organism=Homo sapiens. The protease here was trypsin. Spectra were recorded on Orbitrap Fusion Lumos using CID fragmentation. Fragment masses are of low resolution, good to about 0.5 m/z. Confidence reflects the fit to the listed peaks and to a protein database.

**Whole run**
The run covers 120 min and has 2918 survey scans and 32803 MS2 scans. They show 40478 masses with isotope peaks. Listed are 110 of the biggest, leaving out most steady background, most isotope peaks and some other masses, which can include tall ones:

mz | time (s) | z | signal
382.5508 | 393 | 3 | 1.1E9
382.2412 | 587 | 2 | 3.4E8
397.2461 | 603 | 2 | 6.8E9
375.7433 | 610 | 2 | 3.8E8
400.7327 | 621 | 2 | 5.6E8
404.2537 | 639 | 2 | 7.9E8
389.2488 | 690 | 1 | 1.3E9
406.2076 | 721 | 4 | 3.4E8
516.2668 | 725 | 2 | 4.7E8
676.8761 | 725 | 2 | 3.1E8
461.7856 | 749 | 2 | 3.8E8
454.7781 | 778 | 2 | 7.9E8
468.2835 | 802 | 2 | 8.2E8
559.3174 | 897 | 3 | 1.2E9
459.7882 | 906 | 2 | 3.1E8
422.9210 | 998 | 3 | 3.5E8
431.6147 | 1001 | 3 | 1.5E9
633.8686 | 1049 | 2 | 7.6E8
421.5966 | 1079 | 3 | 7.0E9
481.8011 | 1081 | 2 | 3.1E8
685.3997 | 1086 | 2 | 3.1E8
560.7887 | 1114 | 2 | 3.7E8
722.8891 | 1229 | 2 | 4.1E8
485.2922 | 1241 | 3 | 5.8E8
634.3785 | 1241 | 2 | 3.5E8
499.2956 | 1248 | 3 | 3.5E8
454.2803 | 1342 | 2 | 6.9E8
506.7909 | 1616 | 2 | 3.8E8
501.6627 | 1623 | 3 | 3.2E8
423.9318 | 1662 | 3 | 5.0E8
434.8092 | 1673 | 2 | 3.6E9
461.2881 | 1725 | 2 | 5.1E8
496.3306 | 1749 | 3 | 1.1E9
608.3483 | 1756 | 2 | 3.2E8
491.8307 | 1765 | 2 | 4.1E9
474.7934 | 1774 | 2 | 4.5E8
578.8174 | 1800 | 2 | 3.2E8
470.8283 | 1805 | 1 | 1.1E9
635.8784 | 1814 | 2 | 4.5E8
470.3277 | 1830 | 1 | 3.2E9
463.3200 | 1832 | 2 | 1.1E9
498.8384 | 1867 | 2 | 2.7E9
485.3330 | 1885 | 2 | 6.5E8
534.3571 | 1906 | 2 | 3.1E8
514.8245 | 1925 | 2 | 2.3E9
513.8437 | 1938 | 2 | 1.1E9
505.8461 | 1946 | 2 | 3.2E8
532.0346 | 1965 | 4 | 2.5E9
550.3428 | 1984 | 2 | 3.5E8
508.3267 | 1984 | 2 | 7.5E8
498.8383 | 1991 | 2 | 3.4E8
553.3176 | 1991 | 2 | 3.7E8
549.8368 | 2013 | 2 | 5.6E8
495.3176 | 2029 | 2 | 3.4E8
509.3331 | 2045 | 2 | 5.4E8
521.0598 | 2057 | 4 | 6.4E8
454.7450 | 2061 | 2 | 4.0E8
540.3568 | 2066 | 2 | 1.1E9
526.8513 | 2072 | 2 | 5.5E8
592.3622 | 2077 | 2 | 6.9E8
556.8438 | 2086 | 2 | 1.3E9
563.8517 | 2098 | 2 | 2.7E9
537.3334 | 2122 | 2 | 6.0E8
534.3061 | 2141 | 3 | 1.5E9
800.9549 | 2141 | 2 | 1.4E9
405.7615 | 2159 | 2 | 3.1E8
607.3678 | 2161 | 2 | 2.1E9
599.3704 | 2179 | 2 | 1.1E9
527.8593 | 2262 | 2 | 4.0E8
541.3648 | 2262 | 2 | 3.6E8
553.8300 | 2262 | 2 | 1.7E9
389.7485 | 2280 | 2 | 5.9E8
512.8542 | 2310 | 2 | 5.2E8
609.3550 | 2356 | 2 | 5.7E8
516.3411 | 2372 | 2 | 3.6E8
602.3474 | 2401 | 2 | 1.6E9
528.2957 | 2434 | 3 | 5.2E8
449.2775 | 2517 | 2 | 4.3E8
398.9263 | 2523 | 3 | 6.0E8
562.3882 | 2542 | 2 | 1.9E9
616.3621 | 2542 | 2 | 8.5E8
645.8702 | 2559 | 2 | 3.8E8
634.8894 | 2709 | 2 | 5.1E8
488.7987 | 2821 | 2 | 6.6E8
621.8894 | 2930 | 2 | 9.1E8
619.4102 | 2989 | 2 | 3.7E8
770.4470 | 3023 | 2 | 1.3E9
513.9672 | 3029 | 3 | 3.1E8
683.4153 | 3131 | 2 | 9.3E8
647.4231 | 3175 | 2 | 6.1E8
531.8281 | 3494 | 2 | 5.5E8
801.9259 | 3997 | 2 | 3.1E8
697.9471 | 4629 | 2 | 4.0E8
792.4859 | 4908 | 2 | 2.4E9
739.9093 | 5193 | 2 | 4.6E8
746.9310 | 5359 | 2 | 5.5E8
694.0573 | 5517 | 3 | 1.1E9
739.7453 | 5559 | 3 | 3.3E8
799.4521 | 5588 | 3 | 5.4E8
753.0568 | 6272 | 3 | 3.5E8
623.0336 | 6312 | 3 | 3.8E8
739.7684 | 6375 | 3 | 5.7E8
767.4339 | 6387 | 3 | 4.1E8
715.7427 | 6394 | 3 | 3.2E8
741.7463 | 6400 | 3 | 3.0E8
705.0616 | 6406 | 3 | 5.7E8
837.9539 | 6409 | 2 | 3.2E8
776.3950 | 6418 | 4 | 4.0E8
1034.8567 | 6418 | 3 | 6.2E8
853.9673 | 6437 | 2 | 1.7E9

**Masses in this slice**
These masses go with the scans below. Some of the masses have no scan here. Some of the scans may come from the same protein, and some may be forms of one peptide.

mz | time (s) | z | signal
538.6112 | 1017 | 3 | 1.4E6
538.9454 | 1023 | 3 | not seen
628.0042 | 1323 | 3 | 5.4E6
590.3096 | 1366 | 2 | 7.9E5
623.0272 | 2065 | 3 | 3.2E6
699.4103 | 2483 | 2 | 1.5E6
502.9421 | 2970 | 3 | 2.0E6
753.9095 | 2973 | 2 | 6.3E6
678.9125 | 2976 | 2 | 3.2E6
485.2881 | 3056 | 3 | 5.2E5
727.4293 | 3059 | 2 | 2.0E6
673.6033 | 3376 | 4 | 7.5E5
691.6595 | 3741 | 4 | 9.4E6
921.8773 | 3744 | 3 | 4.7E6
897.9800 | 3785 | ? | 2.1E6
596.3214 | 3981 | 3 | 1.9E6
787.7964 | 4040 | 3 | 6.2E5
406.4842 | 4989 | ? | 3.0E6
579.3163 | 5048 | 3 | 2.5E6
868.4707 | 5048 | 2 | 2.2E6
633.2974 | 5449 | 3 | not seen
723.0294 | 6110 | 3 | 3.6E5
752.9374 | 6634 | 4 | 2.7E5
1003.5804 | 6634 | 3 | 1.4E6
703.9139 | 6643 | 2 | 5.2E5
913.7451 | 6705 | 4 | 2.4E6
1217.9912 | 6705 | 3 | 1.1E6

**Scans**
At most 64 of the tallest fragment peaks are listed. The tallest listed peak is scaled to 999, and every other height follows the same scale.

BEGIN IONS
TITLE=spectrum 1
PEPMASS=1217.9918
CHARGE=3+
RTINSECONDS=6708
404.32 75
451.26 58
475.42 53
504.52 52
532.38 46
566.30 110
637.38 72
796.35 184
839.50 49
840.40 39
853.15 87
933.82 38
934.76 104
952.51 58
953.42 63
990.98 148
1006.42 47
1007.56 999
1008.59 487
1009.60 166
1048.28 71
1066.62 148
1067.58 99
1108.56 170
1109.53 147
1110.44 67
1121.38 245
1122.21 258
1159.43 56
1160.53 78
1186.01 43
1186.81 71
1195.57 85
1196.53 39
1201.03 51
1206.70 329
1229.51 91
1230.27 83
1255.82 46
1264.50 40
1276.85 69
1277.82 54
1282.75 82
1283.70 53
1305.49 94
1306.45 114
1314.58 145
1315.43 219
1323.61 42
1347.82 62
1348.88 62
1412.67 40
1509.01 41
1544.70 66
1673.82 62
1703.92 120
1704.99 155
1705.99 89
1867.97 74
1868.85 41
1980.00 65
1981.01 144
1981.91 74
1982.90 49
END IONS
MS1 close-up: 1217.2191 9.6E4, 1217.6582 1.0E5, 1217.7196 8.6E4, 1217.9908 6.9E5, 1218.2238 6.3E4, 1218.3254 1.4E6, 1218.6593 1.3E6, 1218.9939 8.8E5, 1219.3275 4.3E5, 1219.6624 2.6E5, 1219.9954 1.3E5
Assigned peaks:
y1 +K[+304.2071]	451.26
y2 +D	566.30
y3 +A	637.38
y6 +PC[+57.0215]L	1007.56
y7 +T	1108.56
y8 +S	1195.57
y9 +S	1282.75
b1 +[+304.2071]-V	404.32
b2 +A	475.42
b3 +G	532.38
b6 +PPI	839.50
b7 +L	952.51
b8 +N	1066.62
b10 +PI	1276.85
b11 +A	1347.82
b14 +NEI	1703.92
b16 +YL	1980.00
b16(2+)	990.98
b18(2+) +NF	1121.38
b20(2+) +ES	1229.51
b22-H2O(2+) or b22-NH3(2+)	1314.58
y6+i	1008.59
b8+i	1067.58
y7+i	1109.53
y8+i	1196.53
b10+i	1277.82
y9+i	1283.70
b11+i	1348.88
b14+i	1704.99
Ranking:
1. [+304.2071]-VAGPPILNPIANEIYLNFESSTPC[+57.0215]LADK[+304.2071]	confident, 99%

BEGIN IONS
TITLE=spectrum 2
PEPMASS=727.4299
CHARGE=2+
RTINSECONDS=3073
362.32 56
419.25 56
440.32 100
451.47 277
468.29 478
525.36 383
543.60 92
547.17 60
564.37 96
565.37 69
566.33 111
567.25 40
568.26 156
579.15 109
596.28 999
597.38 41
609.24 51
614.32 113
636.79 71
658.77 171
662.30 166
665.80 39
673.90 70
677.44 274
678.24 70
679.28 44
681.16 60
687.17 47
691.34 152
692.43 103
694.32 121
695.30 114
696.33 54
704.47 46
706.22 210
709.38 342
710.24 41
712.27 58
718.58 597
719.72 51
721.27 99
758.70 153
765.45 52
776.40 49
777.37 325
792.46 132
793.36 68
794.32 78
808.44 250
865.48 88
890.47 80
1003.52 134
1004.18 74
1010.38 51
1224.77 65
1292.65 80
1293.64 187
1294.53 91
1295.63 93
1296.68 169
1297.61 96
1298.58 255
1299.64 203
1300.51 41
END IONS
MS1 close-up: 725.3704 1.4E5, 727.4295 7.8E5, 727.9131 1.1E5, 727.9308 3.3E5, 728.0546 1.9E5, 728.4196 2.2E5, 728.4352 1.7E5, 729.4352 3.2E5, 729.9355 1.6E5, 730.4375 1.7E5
Assigned peaks:
y2 +LK[+304.2071]	564.37
y3 +L	677.44
y4 +D	792.46
b1 +[+304.2071]-N	419.25
b2 +Q	547.17
b3 +D	662.30
b4 +D	777.37
b5 +L	890.47
b6 +L	1003.52
parent-H2O(2+)	718.58
y3+i	678.24
y4+i	793.36
Ranking:
1. [+304.2071]-NQDDLLK[+304.2071]	confident, 98%

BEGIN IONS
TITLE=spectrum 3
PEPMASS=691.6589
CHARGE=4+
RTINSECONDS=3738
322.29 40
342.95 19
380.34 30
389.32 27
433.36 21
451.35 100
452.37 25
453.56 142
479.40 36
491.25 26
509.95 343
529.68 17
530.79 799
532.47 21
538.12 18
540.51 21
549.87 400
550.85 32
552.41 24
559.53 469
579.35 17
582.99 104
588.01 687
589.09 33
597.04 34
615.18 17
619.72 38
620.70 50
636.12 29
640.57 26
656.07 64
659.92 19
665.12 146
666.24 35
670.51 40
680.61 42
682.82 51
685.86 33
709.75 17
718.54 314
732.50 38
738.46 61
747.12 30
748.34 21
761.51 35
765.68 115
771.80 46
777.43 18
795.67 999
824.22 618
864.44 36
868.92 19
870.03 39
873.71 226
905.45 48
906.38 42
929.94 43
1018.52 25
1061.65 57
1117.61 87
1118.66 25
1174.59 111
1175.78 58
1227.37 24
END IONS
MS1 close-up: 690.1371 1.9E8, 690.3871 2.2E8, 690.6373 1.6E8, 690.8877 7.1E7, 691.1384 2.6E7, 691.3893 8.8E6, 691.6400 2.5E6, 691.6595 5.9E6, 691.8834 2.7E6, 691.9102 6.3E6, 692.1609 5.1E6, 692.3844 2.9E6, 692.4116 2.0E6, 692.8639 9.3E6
Assigned peaks:
y1 +K[+304.2071]	451.35
y8(2+)	718.54
y9(2+) +G	747.12
y10(2+) +P	795.67
y10(3+)	530.79
y11(2+) +G	824.22
y11(3+)	549.87
y12(2+) +V	873.71
y12(3+)	582.99
b2 +[+304.2071]-NI	532.47
b5 +SSA	777.43
b6 +Q	905.45
b7 +I	1018.52
b7(2+)	509.95
b8 +V	1117.61
b8(2+)	559.53
b9 +G	1174.59
b9(2+)	588.01
b11(2+) +PG	665.12
y1-H2O	433.36
b6(2+) or y6(2+)	453.56
y1+i	452.37
b8+i	1118.66
b9+i	1175.78
Ranking:
1. [+304.2071]-NISSAQIVGPGPK[+304.2071]PEASAK[+304.2071]	confident, 99%

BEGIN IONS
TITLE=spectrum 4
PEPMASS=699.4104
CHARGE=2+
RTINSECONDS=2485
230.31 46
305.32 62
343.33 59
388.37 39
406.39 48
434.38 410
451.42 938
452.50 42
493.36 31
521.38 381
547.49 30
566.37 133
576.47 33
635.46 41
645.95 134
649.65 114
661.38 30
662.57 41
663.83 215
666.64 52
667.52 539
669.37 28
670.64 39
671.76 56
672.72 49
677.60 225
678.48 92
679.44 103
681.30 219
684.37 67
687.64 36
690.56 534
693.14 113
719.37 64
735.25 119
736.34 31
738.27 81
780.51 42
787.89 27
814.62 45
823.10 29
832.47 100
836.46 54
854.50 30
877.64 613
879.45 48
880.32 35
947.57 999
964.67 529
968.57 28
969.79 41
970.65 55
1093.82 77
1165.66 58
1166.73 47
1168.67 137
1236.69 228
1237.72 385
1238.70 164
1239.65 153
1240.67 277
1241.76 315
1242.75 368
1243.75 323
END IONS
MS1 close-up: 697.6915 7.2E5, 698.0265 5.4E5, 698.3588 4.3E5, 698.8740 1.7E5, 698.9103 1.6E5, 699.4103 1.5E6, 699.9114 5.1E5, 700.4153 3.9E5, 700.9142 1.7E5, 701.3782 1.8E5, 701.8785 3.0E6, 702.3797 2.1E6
Assigned peaks:
y1 +K[+304.2071]	451.42
y2 +D	566.37
y3 +L	679.44
y4 +T	780.51
y5 +P	877.64
y6 +S	964.67
b1 +[+304.2071]-E	434.38
b2 +S	521.38
b4 +PT	719.37
b5 +L	832.47
b6 +D	947.57
y3-NH3	662.57
b5-H2O	814.62
a1	406.39
a2	493.36
parent-H2O(2+)	690.56
y1+i	452.50
Ranking:
1. [+304.2071]-ESPTLDK[+304.2071]	confident, 99%

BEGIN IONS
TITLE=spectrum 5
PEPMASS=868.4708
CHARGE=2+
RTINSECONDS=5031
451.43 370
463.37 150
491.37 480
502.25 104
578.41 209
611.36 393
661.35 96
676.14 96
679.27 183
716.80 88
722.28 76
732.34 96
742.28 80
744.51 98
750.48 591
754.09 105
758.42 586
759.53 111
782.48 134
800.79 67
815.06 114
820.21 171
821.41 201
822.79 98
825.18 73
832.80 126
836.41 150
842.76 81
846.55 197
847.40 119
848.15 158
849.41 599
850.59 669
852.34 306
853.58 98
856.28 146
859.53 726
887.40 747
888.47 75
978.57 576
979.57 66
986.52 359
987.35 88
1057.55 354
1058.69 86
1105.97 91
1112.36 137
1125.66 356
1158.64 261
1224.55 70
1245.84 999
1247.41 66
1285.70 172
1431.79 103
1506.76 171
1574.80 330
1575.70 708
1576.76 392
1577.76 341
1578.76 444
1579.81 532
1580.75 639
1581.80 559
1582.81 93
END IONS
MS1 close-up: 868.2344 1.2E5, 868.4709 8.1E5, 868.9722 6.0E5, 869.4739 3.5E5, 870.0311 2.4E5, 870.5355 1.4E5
Assigned peaks:
y1 +K[+304.2071]	451.43
y2 +C[+57.0215]	611.36
y3 +F	758.42
y4 +E	887.40
y5 +V	986.52
y6 +A	1057.55
y7 +T	1158.64
y8 +S	1245.84
b1 +[+304.2071]-W	491.37
b2 +S	578.41
b3 +T	679.27
b4 +A	750.48
b5 +V	849.41
b6 +E	978.57
b7 +F	1125.66
b8 +C[+57.0215]	1285.70
b3-H2O	661.35
b4-H2O	732.34
a1	463.37
parent-H2O(2+)	859.53
y3+i	759.53
y4+i	888.47
b6+i	979.57
y5+i	987.35
y6+i	1058.69
Ranking:
1. [+304.2071]-WSTAVEFC[+57.0215]K[+304.2071]	confident, 99%

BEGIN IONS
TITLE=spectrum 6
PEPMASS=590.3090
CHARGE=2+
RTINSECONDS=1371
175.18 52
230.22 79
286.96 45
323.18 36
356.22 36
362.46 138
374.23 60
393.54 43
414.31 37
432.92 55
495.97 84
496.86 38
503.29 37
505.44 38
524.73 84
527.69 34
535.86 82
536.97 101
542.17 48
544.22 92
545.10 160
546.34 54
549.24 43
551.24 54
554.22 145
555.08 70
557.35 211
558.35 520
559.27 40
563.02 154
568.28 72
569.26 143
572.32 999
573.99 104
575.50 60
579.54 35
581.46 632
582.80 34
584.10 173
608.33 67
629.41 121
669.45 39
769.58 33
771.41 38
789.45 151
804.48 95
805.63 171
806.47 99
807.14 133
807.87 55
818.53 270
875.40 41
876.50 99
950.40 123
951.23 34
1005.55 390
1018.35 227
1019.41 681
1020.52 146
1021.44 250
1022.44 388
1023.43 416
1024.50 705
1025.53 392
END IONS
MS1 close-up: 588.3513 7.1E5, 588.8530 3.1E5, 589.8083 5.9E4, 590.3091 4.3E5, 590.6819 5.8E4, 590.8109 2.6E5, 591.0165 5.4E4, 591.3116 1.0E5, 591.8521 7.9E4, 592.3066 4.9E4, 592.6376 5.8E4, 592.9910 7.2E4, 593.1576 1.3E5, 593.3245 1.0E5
Assigned peaks:
y1 +R	175.18
y4 +C[+57.0215]SE	551.24
y5 +G	608.33
y7 +PL	818.53
b1 +[+304.2071]-G	362.46
b3 +PL	572.32
b4 +G	629.41
b5 +C[+57.0215]	789.45
b6 +S	876.50
b7 +E	1005.55
y3-NH3	374.23
b3-H2O	554.22
b5-H2O	771.41
a3	544.22
parent-H2O(2+)	581.46
b3-H2O+i	555.08
Ranking:
1. [+304.2071]-GPLGC[+57.0215]SER	confident, 98%

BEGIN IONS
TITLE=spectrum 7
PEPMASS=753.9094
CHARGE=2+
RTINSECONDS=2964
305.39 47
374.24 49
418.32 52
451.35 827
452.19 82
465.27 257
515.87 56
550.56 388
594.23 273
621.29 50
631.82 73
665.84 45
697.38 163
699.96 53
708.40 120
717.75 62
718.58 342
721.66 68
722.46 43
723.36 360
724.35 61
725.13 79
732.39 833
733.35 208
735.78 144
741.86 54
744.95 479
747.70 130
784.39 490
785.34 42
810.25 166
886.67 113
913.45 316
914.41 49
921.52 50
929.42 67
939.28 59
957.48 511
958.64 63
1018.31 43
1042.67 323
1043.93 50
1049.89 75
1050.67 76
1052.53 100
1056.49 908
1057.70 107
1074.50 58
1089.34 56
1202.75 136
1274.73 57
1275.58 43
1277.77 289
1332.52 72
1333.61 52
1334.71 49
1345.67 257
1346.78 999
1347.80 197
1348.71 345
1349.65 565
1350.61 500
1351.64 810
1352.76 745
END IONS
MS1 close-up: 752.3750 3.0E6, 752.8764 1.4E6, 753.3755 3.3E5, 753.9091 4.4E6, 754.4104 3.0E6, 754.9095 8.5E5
Assigned peaks:
y1 +K[+304.2071]	451.35
y2 +V	550.56
y3 +F	697.38
y4 +S	784.39
y5 +E	913.45
y6 +E	1042.67
b1 +[+304.2071]-C[+57.0215]	465.27
b2 +E	594.23
b3 +E	723.36
b4 +S	810.25
b5 +F	957.48
b6 +V	1056.49
b5-H2O	939.28
a5	929.42
parent-H2O(2+)	744.95
y1+i	452.19
b3+i	724.35
y4+i	785.34
y5+i	914.41
b5+i	958.64
Ranking:
1. [+304.2071]-C[+57.0215]EESFVK[+304.2071]	confident, 99%

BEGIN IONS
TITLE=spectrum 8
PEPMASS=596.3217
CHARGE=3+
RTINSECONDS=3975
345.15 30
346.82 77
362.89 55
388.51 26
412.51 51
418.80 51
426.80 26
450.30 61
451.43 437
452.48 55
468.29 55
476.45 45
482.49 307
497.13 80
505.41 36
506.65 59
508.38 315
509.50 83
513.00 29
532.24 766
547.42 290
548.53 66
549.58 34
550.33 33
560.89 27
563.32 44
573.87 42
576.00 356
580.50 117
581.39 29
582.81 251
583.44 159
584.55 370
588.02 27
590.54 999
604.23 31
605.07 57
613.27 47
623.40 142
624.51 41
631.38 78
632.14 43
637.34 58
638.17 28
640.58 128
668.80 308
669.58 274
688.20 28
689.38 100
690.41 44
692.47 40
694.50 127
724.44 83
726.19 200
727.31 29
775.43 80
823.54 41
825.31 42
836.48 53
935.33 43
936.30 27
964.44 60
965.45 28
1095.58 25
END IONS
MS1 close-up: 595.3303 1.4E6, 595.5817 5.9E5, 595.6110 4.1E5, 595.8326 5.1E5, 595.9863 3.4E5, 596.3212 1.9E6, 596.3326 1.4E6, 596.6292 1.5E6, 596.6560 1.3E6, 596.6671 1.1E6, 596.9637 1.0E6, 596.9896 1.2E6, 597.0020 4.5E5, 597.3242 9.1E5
Assigned peaks:
y1 +K[+304.2071]	451.43
y2 +G	508.38
y3 +D	623.40
y4 +T	724.44
y6(2+) +GA	426.80
y8(2+) +LC[+57.0215]	563.32
b4	775.43
b5(2+) +C[+57.0215]	468.29
b7(2+) +GA	532.24
b8(2+) +T	582.81
b9(2+) +D	640.58
b10(2+) +G	668.80
parent-H2O(3+)	590.54
y1+i	452.48
y2+i	509.50
y3+i	624.51
Ranking:
1. [+304.2071]-EDLLC[+57.0215]GATDGK[+304.2071]	confident, 99%

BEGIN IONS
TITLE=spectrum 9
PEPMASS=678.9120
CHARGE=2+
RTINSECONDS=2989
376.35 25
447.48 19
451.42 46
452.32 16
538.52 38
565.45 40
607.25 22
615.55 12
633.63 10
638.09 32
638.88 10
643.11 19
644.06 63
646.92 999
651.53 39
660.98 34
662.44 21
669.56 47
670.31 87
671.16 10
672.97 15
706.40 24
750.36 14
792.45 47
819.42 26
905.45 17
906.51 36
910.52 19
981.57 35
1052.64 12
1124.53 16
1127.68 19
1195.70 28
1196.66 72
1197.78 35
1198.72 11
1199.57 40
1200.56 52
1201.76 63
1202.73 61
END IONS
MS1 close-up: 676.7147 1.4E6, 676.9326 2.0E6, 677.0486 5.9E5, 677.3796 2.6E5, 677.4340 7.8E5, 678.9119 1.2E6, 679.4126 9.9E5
Assigned peaks:
y1 +K[+304.2071]	451.42
y2 +S	538.52
y3 +L	651.53
y6 +AC[+57.0215]V	981.57
b1 +[+304.2071]-A	376.35
b3 +AC[+57.0215]	607.25
b4 +V	706.40
b5 +L	819.42
b6 +S	906.51
y1+i	452.32
Ranking:
1. [+304.2071]-AAC[+57.0215]VLSK[+304.2071]	confident, 99%

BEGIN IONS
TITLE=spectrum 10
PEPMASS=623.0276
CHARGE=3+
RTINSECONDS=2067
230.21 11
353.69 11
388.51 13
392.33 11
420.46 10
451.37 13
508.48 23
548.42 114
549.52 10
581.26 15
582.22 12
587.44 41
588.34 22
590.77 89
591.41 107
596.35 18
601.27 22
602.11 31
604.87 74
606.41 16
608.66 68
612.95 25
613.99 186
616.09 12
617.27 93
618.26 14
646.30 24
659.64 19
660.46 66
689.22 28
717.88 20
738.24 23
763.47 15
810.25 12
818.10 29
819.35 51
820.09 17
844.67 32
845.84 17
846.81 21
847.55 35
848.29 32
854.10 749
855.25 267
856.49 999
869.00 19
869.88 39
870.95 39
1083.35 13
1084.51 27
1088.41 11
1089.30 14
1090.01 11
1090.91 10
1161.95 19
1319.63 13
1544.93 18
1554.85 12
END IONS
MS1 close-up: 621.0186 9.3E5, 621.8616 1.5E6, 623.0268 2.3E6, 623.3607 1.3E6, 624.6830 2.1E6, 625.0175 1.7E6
Assigned peaks:
y2 +PK[+304.2071]	548.42
y11(2+)	738.24
b10(2+)	660.46
b9-H2O(2+)	587.44
parent-H2O(3+)	617.27
y2+i	549.52
Ranking:
1. [+304.2071]-SGTRPGPFSQPK[+304.2071]	fairly confident, 90%

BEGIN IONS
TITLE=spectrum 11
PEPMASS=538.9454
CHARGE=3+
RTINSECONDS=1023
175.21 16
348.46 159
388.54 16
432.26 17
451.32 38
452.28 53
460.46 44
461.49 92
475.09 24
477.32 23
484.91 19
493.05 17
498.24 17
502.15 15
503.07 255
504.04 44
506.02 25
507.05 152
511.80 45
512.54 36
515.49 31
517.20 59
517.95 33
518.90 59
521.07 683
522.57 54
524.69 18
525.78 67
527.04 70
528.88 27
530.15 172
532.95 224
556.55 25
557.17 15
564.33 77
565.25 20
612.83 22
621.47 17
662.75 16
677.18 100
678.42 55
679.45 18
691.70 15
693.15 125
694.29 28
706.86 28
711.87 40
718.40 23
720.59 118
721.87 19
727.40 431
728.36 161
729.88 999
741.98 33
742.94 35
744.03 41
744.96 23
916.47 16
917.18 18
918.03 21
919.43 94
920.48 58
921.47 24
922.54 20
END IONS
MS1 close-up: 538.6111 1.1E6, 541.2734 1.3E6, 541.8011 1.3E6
Assigned peaks:
y4	477.32
y5 +S	564.33
y6 +E	693.15
y8 +PE	919.43
b1 +[+304.2071]-F	452.28
b3(2+) +SR	348.46
b5(2+) +PE	461.49
b6(2+) +E	525.78
b8(2+) +SS	612.83
b9(2+) +Q	677.18
b10(2+) +S	720.59
parent-H2O(3+)	532.95
y5+i	565.25
y6+i	694.29
y8+i	920.48
Ranking:
1. [+304.2071]-FSRPEESSQSR as its M+1 isotope	confident, 99%

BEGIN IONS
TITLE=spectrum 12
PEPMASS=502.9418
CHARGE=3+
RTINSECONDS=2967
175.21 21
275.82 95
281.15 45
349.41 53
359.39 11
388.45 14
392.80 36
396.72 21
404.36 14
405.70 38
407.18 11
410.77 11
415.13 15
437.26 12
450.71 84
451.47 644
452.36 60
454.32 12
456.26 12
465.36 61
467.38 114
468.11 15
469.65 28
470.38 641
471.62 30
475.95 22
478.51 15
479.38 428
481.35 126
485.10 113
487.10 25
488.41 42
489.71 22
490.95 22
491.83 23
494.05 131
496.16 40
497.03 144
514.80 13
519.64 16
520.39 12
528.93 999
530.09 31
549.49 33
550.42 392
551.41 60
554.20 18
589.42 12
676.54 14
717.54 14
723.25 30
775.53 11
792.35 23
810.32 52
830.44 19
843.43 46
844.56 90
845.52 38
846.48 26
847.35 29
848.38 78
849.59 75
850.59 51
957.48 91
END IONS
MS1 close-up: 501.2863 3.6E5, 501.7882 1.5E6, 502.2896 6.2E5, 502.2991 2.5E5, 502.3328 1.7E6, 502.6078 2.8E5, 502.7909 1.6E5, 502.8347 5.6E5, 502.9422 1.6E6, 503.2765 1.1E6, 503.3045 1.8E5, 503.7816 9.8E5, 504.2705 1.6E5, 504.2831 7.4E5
The same neutral mass as scan 7, at another charge and at about the same time. Recurring here: that scan's b1, b3, b4, b5, y1 and y2.
Assigned peaks:
y1 +K[+304.2071]	451.47
y2 +V	550.42
y2(2+)	275.82
y3(2+) +F	349.41
y4(2+) +S	392.80
b1 +[+304.2071]-C[+57.0215]	465.36
b3 +EE	723.25
b4 +S	810.32
b4(2+)	405.70
b5 +F	957.48
b5(2+)	479.38
b6(2+) +V	528.93
b4-H2O	792.35
b4-H2O(2+)	396.72
b5-H2O(2+)	470.38
parent-H2O(3+)	497.03
y1+i	452.36
y2+i	551.41
Ranking:
1. [+304.2071]-C[+57.0215]EESFVK[+304.2071]	confident, 98%

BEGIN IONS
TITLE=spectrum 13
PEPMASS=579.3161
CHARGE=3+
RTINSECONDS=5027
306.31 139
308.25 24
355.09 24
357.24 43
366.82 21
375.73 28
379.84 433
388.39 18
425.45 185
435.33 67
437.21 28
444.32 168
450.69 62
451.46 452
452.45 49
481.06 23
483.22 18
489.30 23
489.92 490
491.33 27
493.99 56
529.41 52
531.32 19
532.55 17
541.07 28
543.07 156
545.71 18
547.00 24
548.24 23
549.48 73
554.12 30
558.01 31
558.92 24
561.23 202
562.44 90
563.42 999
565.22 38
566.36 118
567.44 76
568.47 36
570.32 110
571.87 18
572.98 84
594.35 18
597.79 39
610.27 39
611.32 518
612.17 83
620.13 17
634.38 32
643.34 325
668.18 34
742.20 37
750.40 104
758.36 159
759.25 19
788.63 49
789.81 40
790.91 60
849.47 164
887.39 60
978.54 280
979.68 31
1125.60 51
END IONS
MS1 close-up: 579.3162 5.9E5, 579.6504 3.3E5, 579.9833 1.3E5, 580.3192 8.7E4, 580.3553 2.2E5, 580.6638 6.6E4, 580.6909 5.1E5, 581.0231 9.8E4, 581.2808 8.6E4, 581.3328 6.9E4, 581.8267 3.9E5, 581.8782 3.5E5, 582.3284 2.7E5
The same neutral mass as scan 5, at another charge and at about the same time. Shared peaks include scan 5's b4, b5, b6, b7, y1, y2, y3 and y4.
Assigned peaks:
y1 +K[+304.2071]	451.46
y2 +C[+57.0215]	611.32
y2(2+)	306.31
y3 +F	758.36
y3(2+)	379.84
y4 +E	887.39
y4(2+)	444.32
y5(2+) +V	493.99
y6(2+) +A	529.41
b1 +[+304.2071]-W	491.33
b4 +STA	750.40
b4(2+)	375.73
b5 +V	849.47
b5(2+)	425.45
b6 +E	978.54
b6(2+)	489.92
b7 +F	1125.60
b7(2+)	563.42
b8(2+) +C[+57.0215]	643.34
b8-H2O(2+)	634.38
y1+i	452.45
y2+i	612.17
y3+i	759.25
b6+i	979.68
Ranking:
1. [+304.2071]-WSTAVEFC[+57.0215]K[+304.2071]	confident, 99%

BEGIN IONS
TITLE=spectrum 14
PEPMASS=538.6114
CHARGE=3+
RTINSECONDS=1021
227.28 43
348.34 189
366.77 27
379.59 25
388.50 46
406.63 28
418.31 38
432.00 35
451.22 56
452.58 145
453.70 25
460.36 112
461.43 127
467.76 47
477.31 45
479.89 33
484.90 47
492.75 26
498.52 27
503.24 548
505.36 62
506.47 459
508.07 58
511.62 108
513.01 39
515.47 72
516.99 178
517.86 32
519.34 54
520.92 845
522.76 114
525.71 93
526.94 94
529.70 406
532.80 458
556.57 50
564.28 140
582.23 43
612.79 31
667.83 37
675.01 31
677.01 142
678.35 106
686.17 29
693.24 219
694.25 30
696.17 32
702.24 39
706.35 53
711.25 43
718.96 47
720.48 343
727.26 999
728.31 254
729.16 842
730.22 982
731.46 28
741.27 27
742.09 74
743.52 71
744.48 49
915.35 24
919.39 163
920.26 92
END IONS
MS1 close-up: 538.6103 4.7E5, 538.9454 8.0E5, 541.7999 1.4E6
Assigned peaks:
y4	477.31
y5 +S	564.28
y6 +E	693.24
y8 +PE	919.39
y8(2+)	460.36
b3(2+) +[+304.2071]-FSR	348.34
b5(2+) +PE	461.43
b6(2+) +E	525.71
b8(2+) +SS	612.79
b9(2+) +Q	677.01
b10(2+) +S	720.48
b3-NH3	678.35
b6-H2O(2+)	516.99
parent-H2O(3+)	532.80
y6+i	694.25
y8+i	920.26
Ranking:
1. [+304.2071]-FSRPEESSQSR	confident, 99%

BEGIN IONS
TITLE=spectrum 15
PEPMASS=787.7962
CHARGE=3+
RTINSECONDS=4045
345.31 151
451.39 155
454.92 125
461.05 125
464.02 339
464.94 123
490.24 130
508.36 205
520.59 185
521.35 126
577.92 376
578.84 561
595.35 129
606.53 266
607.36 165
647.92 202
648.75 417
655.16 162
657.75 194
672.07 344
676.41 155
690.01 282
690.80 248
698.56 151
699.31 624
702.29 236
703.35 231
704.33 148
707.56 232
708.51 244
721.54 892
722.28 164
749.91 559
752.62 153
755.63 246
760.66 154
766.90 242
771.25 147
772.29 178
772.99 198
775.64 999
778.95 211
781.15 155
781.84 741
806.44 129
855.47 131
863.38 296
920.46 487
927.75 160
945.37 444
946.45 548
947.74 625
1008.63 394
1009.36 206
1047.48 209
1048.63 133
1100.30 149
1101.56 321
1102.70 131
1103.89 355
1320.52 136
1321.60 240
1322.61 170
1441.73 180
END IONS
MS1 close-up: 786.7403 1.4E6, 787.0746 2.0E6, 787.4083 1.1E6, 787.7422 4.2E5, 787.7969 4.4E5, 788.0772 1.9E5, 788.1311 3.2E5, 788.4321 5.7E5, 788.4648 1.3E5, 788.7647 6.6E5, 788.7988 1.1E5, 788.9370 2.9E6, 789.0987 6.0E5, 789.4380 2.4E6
Assigned peaks:
y1 +K[+304.2071]	451.39
y2 +G	508.36
y3 +S	595.35
y6 +PNG	863.38
y7 +G	920.46
y12(2+)	702.29
y13(2+) +E	766.90
b4	772.29
b10(2+)	672.07
b11 +V	1441.73
b11(2+)	721.54
b12(2+) +G	749.91
b14(2+) +PN	855.47
b16(2+) +GS	927.75
y2-H2O	490.24
b9-H2O(2+)	606.53
parent-H2O(3+)	781.84
Ranking:
1. [+304.2071]-TLRPGEVTALVGPNGSGK[+304.2071]	confident, 99%

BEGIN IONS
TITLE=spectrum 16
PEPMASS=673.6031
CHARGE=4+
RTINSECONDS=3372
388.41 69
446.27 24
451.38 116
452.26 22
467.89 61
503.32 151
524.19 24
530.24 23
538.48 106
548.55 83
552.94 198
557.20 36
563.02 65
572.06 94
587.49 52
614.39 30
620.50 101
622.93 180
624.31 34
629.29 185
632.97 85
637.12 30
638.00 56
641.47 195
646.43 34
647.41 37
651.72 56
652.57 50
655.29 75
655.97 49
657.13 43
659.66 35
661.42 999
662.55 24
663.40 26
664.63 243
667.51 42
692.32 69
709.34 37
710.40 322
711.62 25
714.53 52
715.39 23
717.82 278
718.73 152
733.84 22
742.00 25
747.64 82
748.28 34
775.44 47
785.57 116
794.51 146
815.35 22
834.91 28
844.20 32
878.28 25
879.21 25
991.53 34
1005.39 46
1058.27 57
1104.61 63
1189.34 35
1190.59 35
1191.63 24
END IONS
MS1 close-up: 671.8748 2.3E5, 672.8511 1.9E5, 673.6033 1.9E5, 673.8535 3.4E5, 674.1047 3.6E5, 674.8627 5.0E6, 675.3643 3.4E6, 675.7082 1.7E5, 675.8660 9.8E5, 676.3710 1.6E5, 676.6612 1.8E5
Assigned peaks:
y1 +K[+304.2071]	451.38
y2 +S	538.48
y4 +N[+0.9840]G	710.40
y5(2+) +K[+304.2071]	572.06
y6(2+) +D	629.29
y8(2+) +AV	714.53
y9(2+) +C[+57.0215]	794.51
y10(2+) +V	844.20
b4	748.28
b7 +DAA	1005.39
b7(2+)	503.32
b8 +V	1104.61
b8(2+)	552.94
b9(2+) +C[+57.0215]	632.97
b11(2+) +AV	717.82
b13(2+) +DK[+304.2071]	991.53
y9-H2O(2+)	785.57
y1+i	452.26
Ranking:
1. [+304.2071]-GC[+57.0215]PEDAAVC[+57.0215]AVDK[+304.2071]N[+0.9840]GSK[+304.2071]	fairly confident, 95%

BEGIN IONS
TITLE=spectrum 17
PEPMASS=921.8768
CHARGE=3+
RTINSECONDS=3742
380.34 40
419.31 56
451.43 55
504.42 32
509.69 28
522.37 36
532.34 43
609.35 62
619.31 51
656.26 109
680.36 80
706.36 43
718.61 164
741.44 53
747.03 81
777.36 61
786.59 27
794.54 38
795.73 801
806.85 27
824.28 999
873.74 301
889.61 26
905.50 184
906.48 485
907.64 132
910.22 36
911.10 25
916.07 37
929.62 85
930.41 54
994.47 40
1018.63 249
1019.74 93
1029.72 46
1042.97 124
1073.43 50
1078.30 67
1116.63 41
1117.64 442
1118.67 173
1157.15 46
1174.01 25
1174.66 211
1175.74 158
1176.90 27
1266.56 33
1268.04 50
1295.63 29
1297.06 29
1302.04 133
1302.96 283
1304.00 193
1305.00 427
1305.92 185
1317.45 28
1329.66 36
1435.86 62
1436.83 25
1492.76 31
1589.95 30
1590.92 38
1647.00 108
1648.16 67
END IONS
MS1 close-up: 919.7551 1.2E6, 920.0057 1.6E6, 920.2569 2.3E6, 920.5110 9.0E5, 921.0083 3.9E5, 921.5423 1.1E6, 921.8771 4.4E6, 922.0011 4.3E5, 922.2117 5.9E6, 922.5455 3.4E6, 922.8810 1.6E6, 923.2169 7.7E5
Same neutral mass as scan 3, at another charge and at about the same time. Recurring here: scan 3's b8, b9, y1, y8(2+), y9(2+), y10(2+), y11(2+) and y12(2+).
Assigned peaks:
y1 +K[+304.2071]	451.43
y2 +A	522.37
y3 +S	609.35
y4 +A	680.36
y6 +PE	906.48
y8 +PK[+304.2071]	1435.86
y8(2+)	718.61
y9 +G	1492.76
y9(2+)	747.03
y10 +P	1589.95
y10(2+)	795.73
y11 +G	1647.00
y11(2+)	824.28
y12(2+) +V	873.74
y15(2+) +AQI	1029.72
y17(2+) +SS	1116.63
b1 +[+304.2071]-N	419.31
b2 +I	532.34
b3 +S	619.31
b4 +S	706.36
b5 +A	777.36
b6 +Q	905.50
b7 +I	1018.63
b8 +V	1117.64
b9 +G	1174.66
b13(2+)	929.62
b15(2+) +PE	1042.97
b16(2+) +A	1078.30
b18(2+) +SA	1157.15
y10-H2O(2+)	786.59
b11-H2O(2+) or b11-NH3(2+)	656.26
y6+i	907.64
b7+i	1019.74
b8+i	1118.67
b9+i	1175.74
y8+i	1436.83
y11+i	1648.16
Ranking:
1. [+304.2071]-NISSAQIVGPGPK[+304.2071]PEASAK[+304.2071]	confident, 99%

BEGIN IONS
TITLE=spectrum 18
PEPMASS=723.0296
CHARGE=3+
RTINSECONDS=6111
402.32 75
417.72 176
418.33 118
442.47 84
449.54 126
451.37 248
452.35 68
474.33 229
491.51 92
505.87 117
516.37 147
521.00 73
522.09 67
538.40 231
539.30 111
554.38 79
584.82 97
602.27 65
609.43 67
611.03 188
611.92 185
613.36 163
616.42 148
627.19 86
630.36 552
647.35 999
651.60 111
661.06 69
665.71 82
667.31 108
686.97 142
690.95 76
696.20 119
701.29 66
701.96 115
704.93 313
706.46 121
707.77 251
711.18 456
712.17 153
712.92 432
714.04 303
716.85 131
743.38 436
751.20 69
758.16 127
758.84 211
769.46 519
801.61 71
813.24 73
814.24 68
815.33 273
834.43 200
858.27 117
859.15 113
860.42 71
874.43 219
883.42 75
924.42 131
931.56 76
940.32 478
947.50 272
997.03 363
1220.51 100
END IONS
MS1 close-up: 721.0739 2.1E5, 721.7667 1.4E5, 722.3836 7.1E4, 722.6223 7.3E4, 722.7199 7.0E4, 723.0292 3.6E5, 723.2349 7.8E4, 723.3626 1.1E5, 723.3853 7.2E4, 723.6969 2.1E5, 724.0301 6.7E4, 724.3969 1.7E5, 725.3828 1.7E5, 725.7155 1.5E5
Assigned peaks:
y3 +NLR	402.32
y4 +N	516.37
y5 +N	630.36
y6 +I	743.38
y7 +M	874.43
y10 +C[+57.0215]DA	1220.51
y10(2+)	611.03
y11(2+) +I	667.31
b5	834.43
b6 +I	947.50
b9(2+) +C[+57.0215]DA	647.35
b10(2+) +M	712.92
b11(2+) +I	769.46
b13(2+) +NN	883.42
b14(2+) +N	940.32
b15(2+) +L	997.03
b14-H2O(2+)	931.56
Ranking:
1. [+304.2071]-NMGNLIC[+57.0215]DAMINNNLR	fairly confident, 90%

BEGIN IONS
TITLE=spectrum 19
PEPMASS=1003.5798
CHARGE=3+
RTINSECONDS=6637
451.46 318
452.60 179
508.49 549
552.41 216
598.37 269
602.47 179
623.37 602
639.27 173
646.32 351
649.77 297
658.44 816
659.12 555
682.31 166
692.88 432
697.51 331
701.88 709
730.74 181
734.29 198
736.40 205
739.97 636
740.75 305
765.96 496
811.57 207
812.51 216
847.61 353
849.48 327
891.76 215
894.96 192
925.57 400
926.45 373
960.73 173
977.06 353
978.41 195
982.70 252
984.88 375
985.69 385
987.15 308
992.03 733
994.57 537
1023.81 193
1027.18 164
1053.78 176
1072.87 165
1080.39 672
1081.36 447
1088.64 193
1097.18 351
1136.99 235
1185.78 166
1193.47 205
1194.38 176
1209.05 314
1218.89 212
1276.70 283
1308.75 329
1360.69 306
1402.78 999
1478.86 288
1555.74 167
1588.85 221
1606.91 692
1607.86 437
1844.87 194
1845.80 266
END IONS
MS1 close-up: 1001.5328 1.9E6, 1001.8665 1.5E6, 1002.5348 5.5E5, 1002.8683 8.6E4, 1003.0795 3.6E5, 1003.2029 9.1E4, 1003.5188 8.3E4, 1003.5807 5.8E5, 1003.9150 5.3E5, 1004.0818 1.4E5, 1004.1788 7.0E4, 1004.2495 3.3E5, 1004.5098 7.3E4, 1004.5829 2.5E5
Assigned peaks:
y1 +K[+304.2071]	451.46
y2 +G	508.49
y3 +D	623.37
y4 +L	736.40
y5 +L	849.48
y11	1402.78
y11(2+)	701.88
y12(2+) +Q	765.96
y20(2+)	1209.05
b5	734.29
b8 +LLQ	1088.64
b11 +NLY	1478.86
b11(2+)	739.97
b12 +Q	1606.91
b18(2+)	1080.39
b19(2+) +L	1136.99
b9-NH3	1185.78
b12-H2O	1588.85
y13(2+) or b6	847.61
b12+i	1607.86
Ranking:
1. [+304.2071]-STVAALLQNLYQPTGGQLLLDGK[+304.2071]	confident, 99%

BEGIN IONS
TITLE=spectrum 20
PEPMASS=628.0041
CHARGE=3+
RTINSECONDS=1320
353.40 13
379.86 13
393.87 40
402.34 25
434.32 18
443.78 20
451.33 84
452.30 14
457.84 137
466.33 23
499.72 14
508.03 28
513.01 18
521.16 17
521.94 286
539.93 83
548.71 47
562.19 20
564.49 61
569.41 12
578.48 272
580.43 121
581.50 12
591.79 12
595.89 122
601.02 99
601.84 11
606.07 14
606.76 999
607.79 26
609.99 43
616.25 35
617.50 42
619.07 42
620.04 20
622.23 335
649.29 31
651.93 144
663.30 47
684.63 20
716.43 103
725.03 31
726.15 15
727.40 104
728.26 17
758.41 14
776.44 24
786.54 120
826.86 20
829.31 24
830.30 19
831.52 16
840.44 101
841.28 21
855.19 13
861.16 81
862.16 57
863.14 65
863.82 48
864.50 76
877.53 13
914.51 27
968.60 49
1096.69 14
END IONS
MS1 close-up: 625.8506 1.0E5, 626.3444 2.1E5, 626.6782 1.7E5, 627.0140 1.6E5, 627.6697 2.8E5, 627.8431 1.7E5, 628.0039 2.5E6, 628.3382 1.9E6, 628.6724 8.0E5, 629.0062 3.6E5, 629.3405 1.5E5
Assigned peaks:
y1 +K[+304.2071]	451.33
y2 +E	580.43
y3 +M[+15.9949]	727.40
y4 +L	840.44
y5 +Q	968.60
y6 +Q	1096.69
y7(2+) +H	617.50
y10(2+) +GGT	725.03
b4	649.29
b5 +H	786.54
b5(2+)	393.87
b6 +Q	914.51
b6(2+)	457.84
b7(2+) +Q	521.94
b8(2+) +L	578.48
b9(2+) +M[+15.9949]	651.93
y6-H2O(2+)	539.93
parent-H2O(3+)	622.23
y1+i	452.30
y2+i	581.50
y3+i	728.26
y4+i	841.28
Ranking:
1. [+304.2071]-EGGTHQQLM[+15.9949]EK[+304.2071]	confident, 99%

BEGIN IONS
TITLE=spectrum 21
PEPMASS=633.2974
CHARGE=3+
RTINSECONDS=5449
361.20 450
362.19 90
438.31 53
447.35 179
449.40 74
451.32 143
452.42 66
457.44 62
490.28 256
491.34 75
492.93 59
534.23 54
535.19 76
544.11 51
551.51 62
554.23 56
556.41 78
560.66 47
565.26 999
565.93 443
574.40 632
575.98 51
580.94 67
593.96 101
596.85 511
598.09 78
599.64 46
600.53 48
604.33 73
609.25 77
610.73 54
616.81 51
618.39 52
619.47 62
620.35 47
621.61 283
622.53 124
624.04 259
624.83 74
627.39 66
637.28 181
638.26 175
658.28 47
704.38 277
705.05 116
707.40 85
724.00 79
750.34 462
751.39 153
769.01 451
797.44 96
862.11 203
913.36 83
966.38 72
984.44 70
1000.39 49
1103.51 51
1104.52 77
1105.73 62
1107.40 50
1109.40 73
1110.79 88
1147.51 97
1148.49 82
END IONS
Assigned peaks:
y2 +WR	361.20
y3 +E	490.28
y4 +F	637.28
y5 +L	750.34
y6 +Y	913.36
y6(2+)	457.44
y8(2+) +C[+57.0215]S	580.94
b6	984.44
b7 +Y	1147.51
b7(2+)	574.40
b9(2+) +LF	704.38
b10(2+) +E	769.01
b11(2+) +W	862.11
b3-H2O	604.33
b6-H2O	966.38
b7-H2O(2+)	565.26
y2+i	362.19
y3+i	491.34
y5+i	751.39
b7+i	1148.49
Ranking:
1. [+304.2071]-ETSDC[+57.0215]SYLFEWR as its M+1 isotope	confident, 99%

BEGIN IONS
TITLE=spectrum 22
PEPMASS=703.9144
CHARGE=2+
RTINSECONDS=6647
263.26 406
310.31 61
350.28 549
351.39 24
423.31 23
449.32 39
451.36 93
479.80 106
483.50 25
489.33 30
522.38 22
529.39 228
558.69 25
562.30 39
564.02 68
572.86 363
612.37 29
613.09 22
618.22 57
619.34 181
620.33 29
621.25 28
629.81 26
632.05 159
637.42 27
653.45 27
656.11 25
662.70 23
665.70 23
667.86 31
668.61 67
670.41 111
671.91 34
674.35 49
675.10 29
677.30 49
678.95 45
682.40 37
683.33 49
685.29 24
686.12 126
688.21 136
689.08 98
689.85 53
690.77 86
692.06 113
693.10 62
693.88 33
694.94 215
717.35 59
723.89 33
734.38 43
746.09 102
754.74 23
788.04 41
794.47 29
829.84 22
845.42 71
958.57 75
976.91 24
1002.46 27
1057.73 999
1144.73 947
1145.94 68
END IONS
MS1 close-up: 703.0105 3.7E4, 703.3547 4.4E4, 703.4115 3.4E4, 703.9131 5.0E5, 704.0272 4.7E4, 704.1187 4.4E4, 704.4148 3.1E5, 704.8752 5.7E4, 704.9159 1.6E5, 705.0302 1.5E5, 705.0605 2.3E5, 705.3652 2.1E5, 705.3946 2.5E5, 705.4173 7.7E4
Assigned peaks:
y2 +PF	263.26
y3 +S	350.28
y4 +V	449.32
y5 +L	562.30
b5	845.42
b6 +L	958.57
b7 +V	1057.73
b8 +S	1144.73
parent-H2O(2+)	694.94
y3+i	351.39
Ranking:
1. [+304.2071]-AELVQLVSPF	confident, 99%

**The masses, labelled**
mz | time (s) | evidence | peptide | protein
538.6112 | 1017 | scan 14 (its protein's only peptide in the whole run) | [+304.2071]-FSRPEESSQSR | SACS (rests on one peptide)
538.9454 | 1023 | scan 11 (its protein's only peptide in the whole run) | [+304.2071]-FSRPEESSQSR as its M+1 isotope | SACS (rests on one peptide)
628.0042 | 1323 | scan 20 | [+304.2071]-EGGTHQQLM[+15.9949]EK[+304.2071] | TAP1
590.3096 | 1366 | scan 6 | [+304.2071]-GPLGC[+57.0215]SER | IGF2R
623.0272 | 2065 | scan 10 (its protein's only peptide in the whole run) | [+304.2071]-SGTRPGPFSQPK[+304.2071] | MICALL1 (rests on one peptide)
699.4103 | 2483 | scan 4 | [+304.2071]-ESPTLDK[+304.2071] | RAB3IL1
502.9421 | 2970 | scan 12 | [+304.2071]-C[+57.0215]EESFVK[+304.2071] | CD55 (or a close relative)
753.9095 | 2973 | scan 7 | [+304.2071]-C[+57.0215]EESFVK[+304.2071] | CD55 (or a close relative)
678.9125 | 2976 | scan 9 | [+304.2071]-AAC[+57.0215]VLSK[+304.2071] | IGF2R
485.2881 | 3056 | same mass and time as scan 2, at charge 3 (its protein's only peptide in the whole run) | [+304.2071]-NQDDLLK[+304.2071] | KIF20B (rests on one peptide)
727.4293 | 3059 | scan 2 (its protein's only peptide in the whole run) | [+304.2071]-NQDDLLK[+304.2071] | KIF20B (rests on one peptide)
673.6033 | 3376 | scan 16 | [+304.2071]-GC[+57.0215]PEDAAVC[+57.0215]AVDK[+304.2071]N[+0.9840]GSK[+304.2071] | IGF2R
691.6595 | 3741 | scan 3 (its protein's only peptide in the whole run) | [+304.2071]-NISSAQIVGPGPK[+304.2071]PEASAK[+304.2071] | IST1 (rests on one peptide)
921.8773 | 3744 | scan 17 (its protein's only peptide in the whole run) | [+304.2071]-NISSAQIVGPGPK[+304.2071]PEASAK[+304.2071] | IST1 (rests on one peptide)
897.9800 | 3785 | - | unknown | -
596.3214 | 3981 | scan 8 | [+304.2071]-EDLLC[+57.0215]GATDGK[+304.2071] | IGF2R
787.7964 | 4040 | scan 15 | [+304.2071]-TLRPGEVTALVGPNGSGK[+304.2071] | TAP1 (or a close relative)
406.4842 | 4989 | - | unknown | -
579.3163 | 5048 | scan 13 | [+304.2071]-WSTAVEFC[+57.0215]K[+304.2071] | CD55
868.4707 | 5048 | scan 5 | [+304.2071]-WSTAVEFC[+57.0215]K[+304.2071] | CD55
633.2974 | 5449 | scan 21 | [+304.2071]-ETSDC[+57.0215]SYLFEWR as its M+1 isotope | IGF2R
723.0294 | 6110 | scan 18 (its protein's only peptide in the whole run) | [+304.2071]-NMGNLIC[+57.0215]DAMINNNLR | NT5E (rests on one peptide)
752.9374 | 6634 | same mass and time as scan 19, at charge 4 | [+304.2071]-STVAALLQNLYQPTGGQLLLDGK[+304.2071] | TAP1
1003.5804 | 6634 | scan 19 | [+304.2071]-STVAALLQNLYQPTGGQLLLDGK[+304.2071] | TAP1
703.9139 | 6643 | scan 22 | [+304.2071]-AELVQLVSPF | SIN3A
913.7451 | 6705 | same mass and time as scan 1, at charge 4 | [+304.2071]-VAGPPILNPIANEIYLNFESSTPC[+57.0215]LADK[+304.2071] | IGF2R
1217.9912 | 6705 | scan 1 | [+304.2071]-VAGPPILNPIANEIYLNFESSTPC[+57.0215]LADK[+304.2071] | IGF2R

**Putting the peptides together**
- Scans 1, 6, 8, 9, 16 and 21: 6 peptides of Cation-independent mannose-6-phosphate receptor (IGF2R, P11717). These scans cover residues 471-481, 530-546, 615-621, 1345-1356, 1727-1754 and 2035-2042 of its 2491 residues.
- Scans 5, 7, 12 and 13: 2 peptides of Complement decay-accelerating factor (CD55, P08174). These scans cover residues 65-71 and 151-159 of its 381 residues. 1 of the peptides could also come from a close relative.
- Scans 15, 19 and 20: 3 peptides of Antigen peptide transporter 1 (TAP1, Q03518). These scans cover residues 527-567 and 722-732 of its 748 residues. 1 of the peptides could also come from a close relative.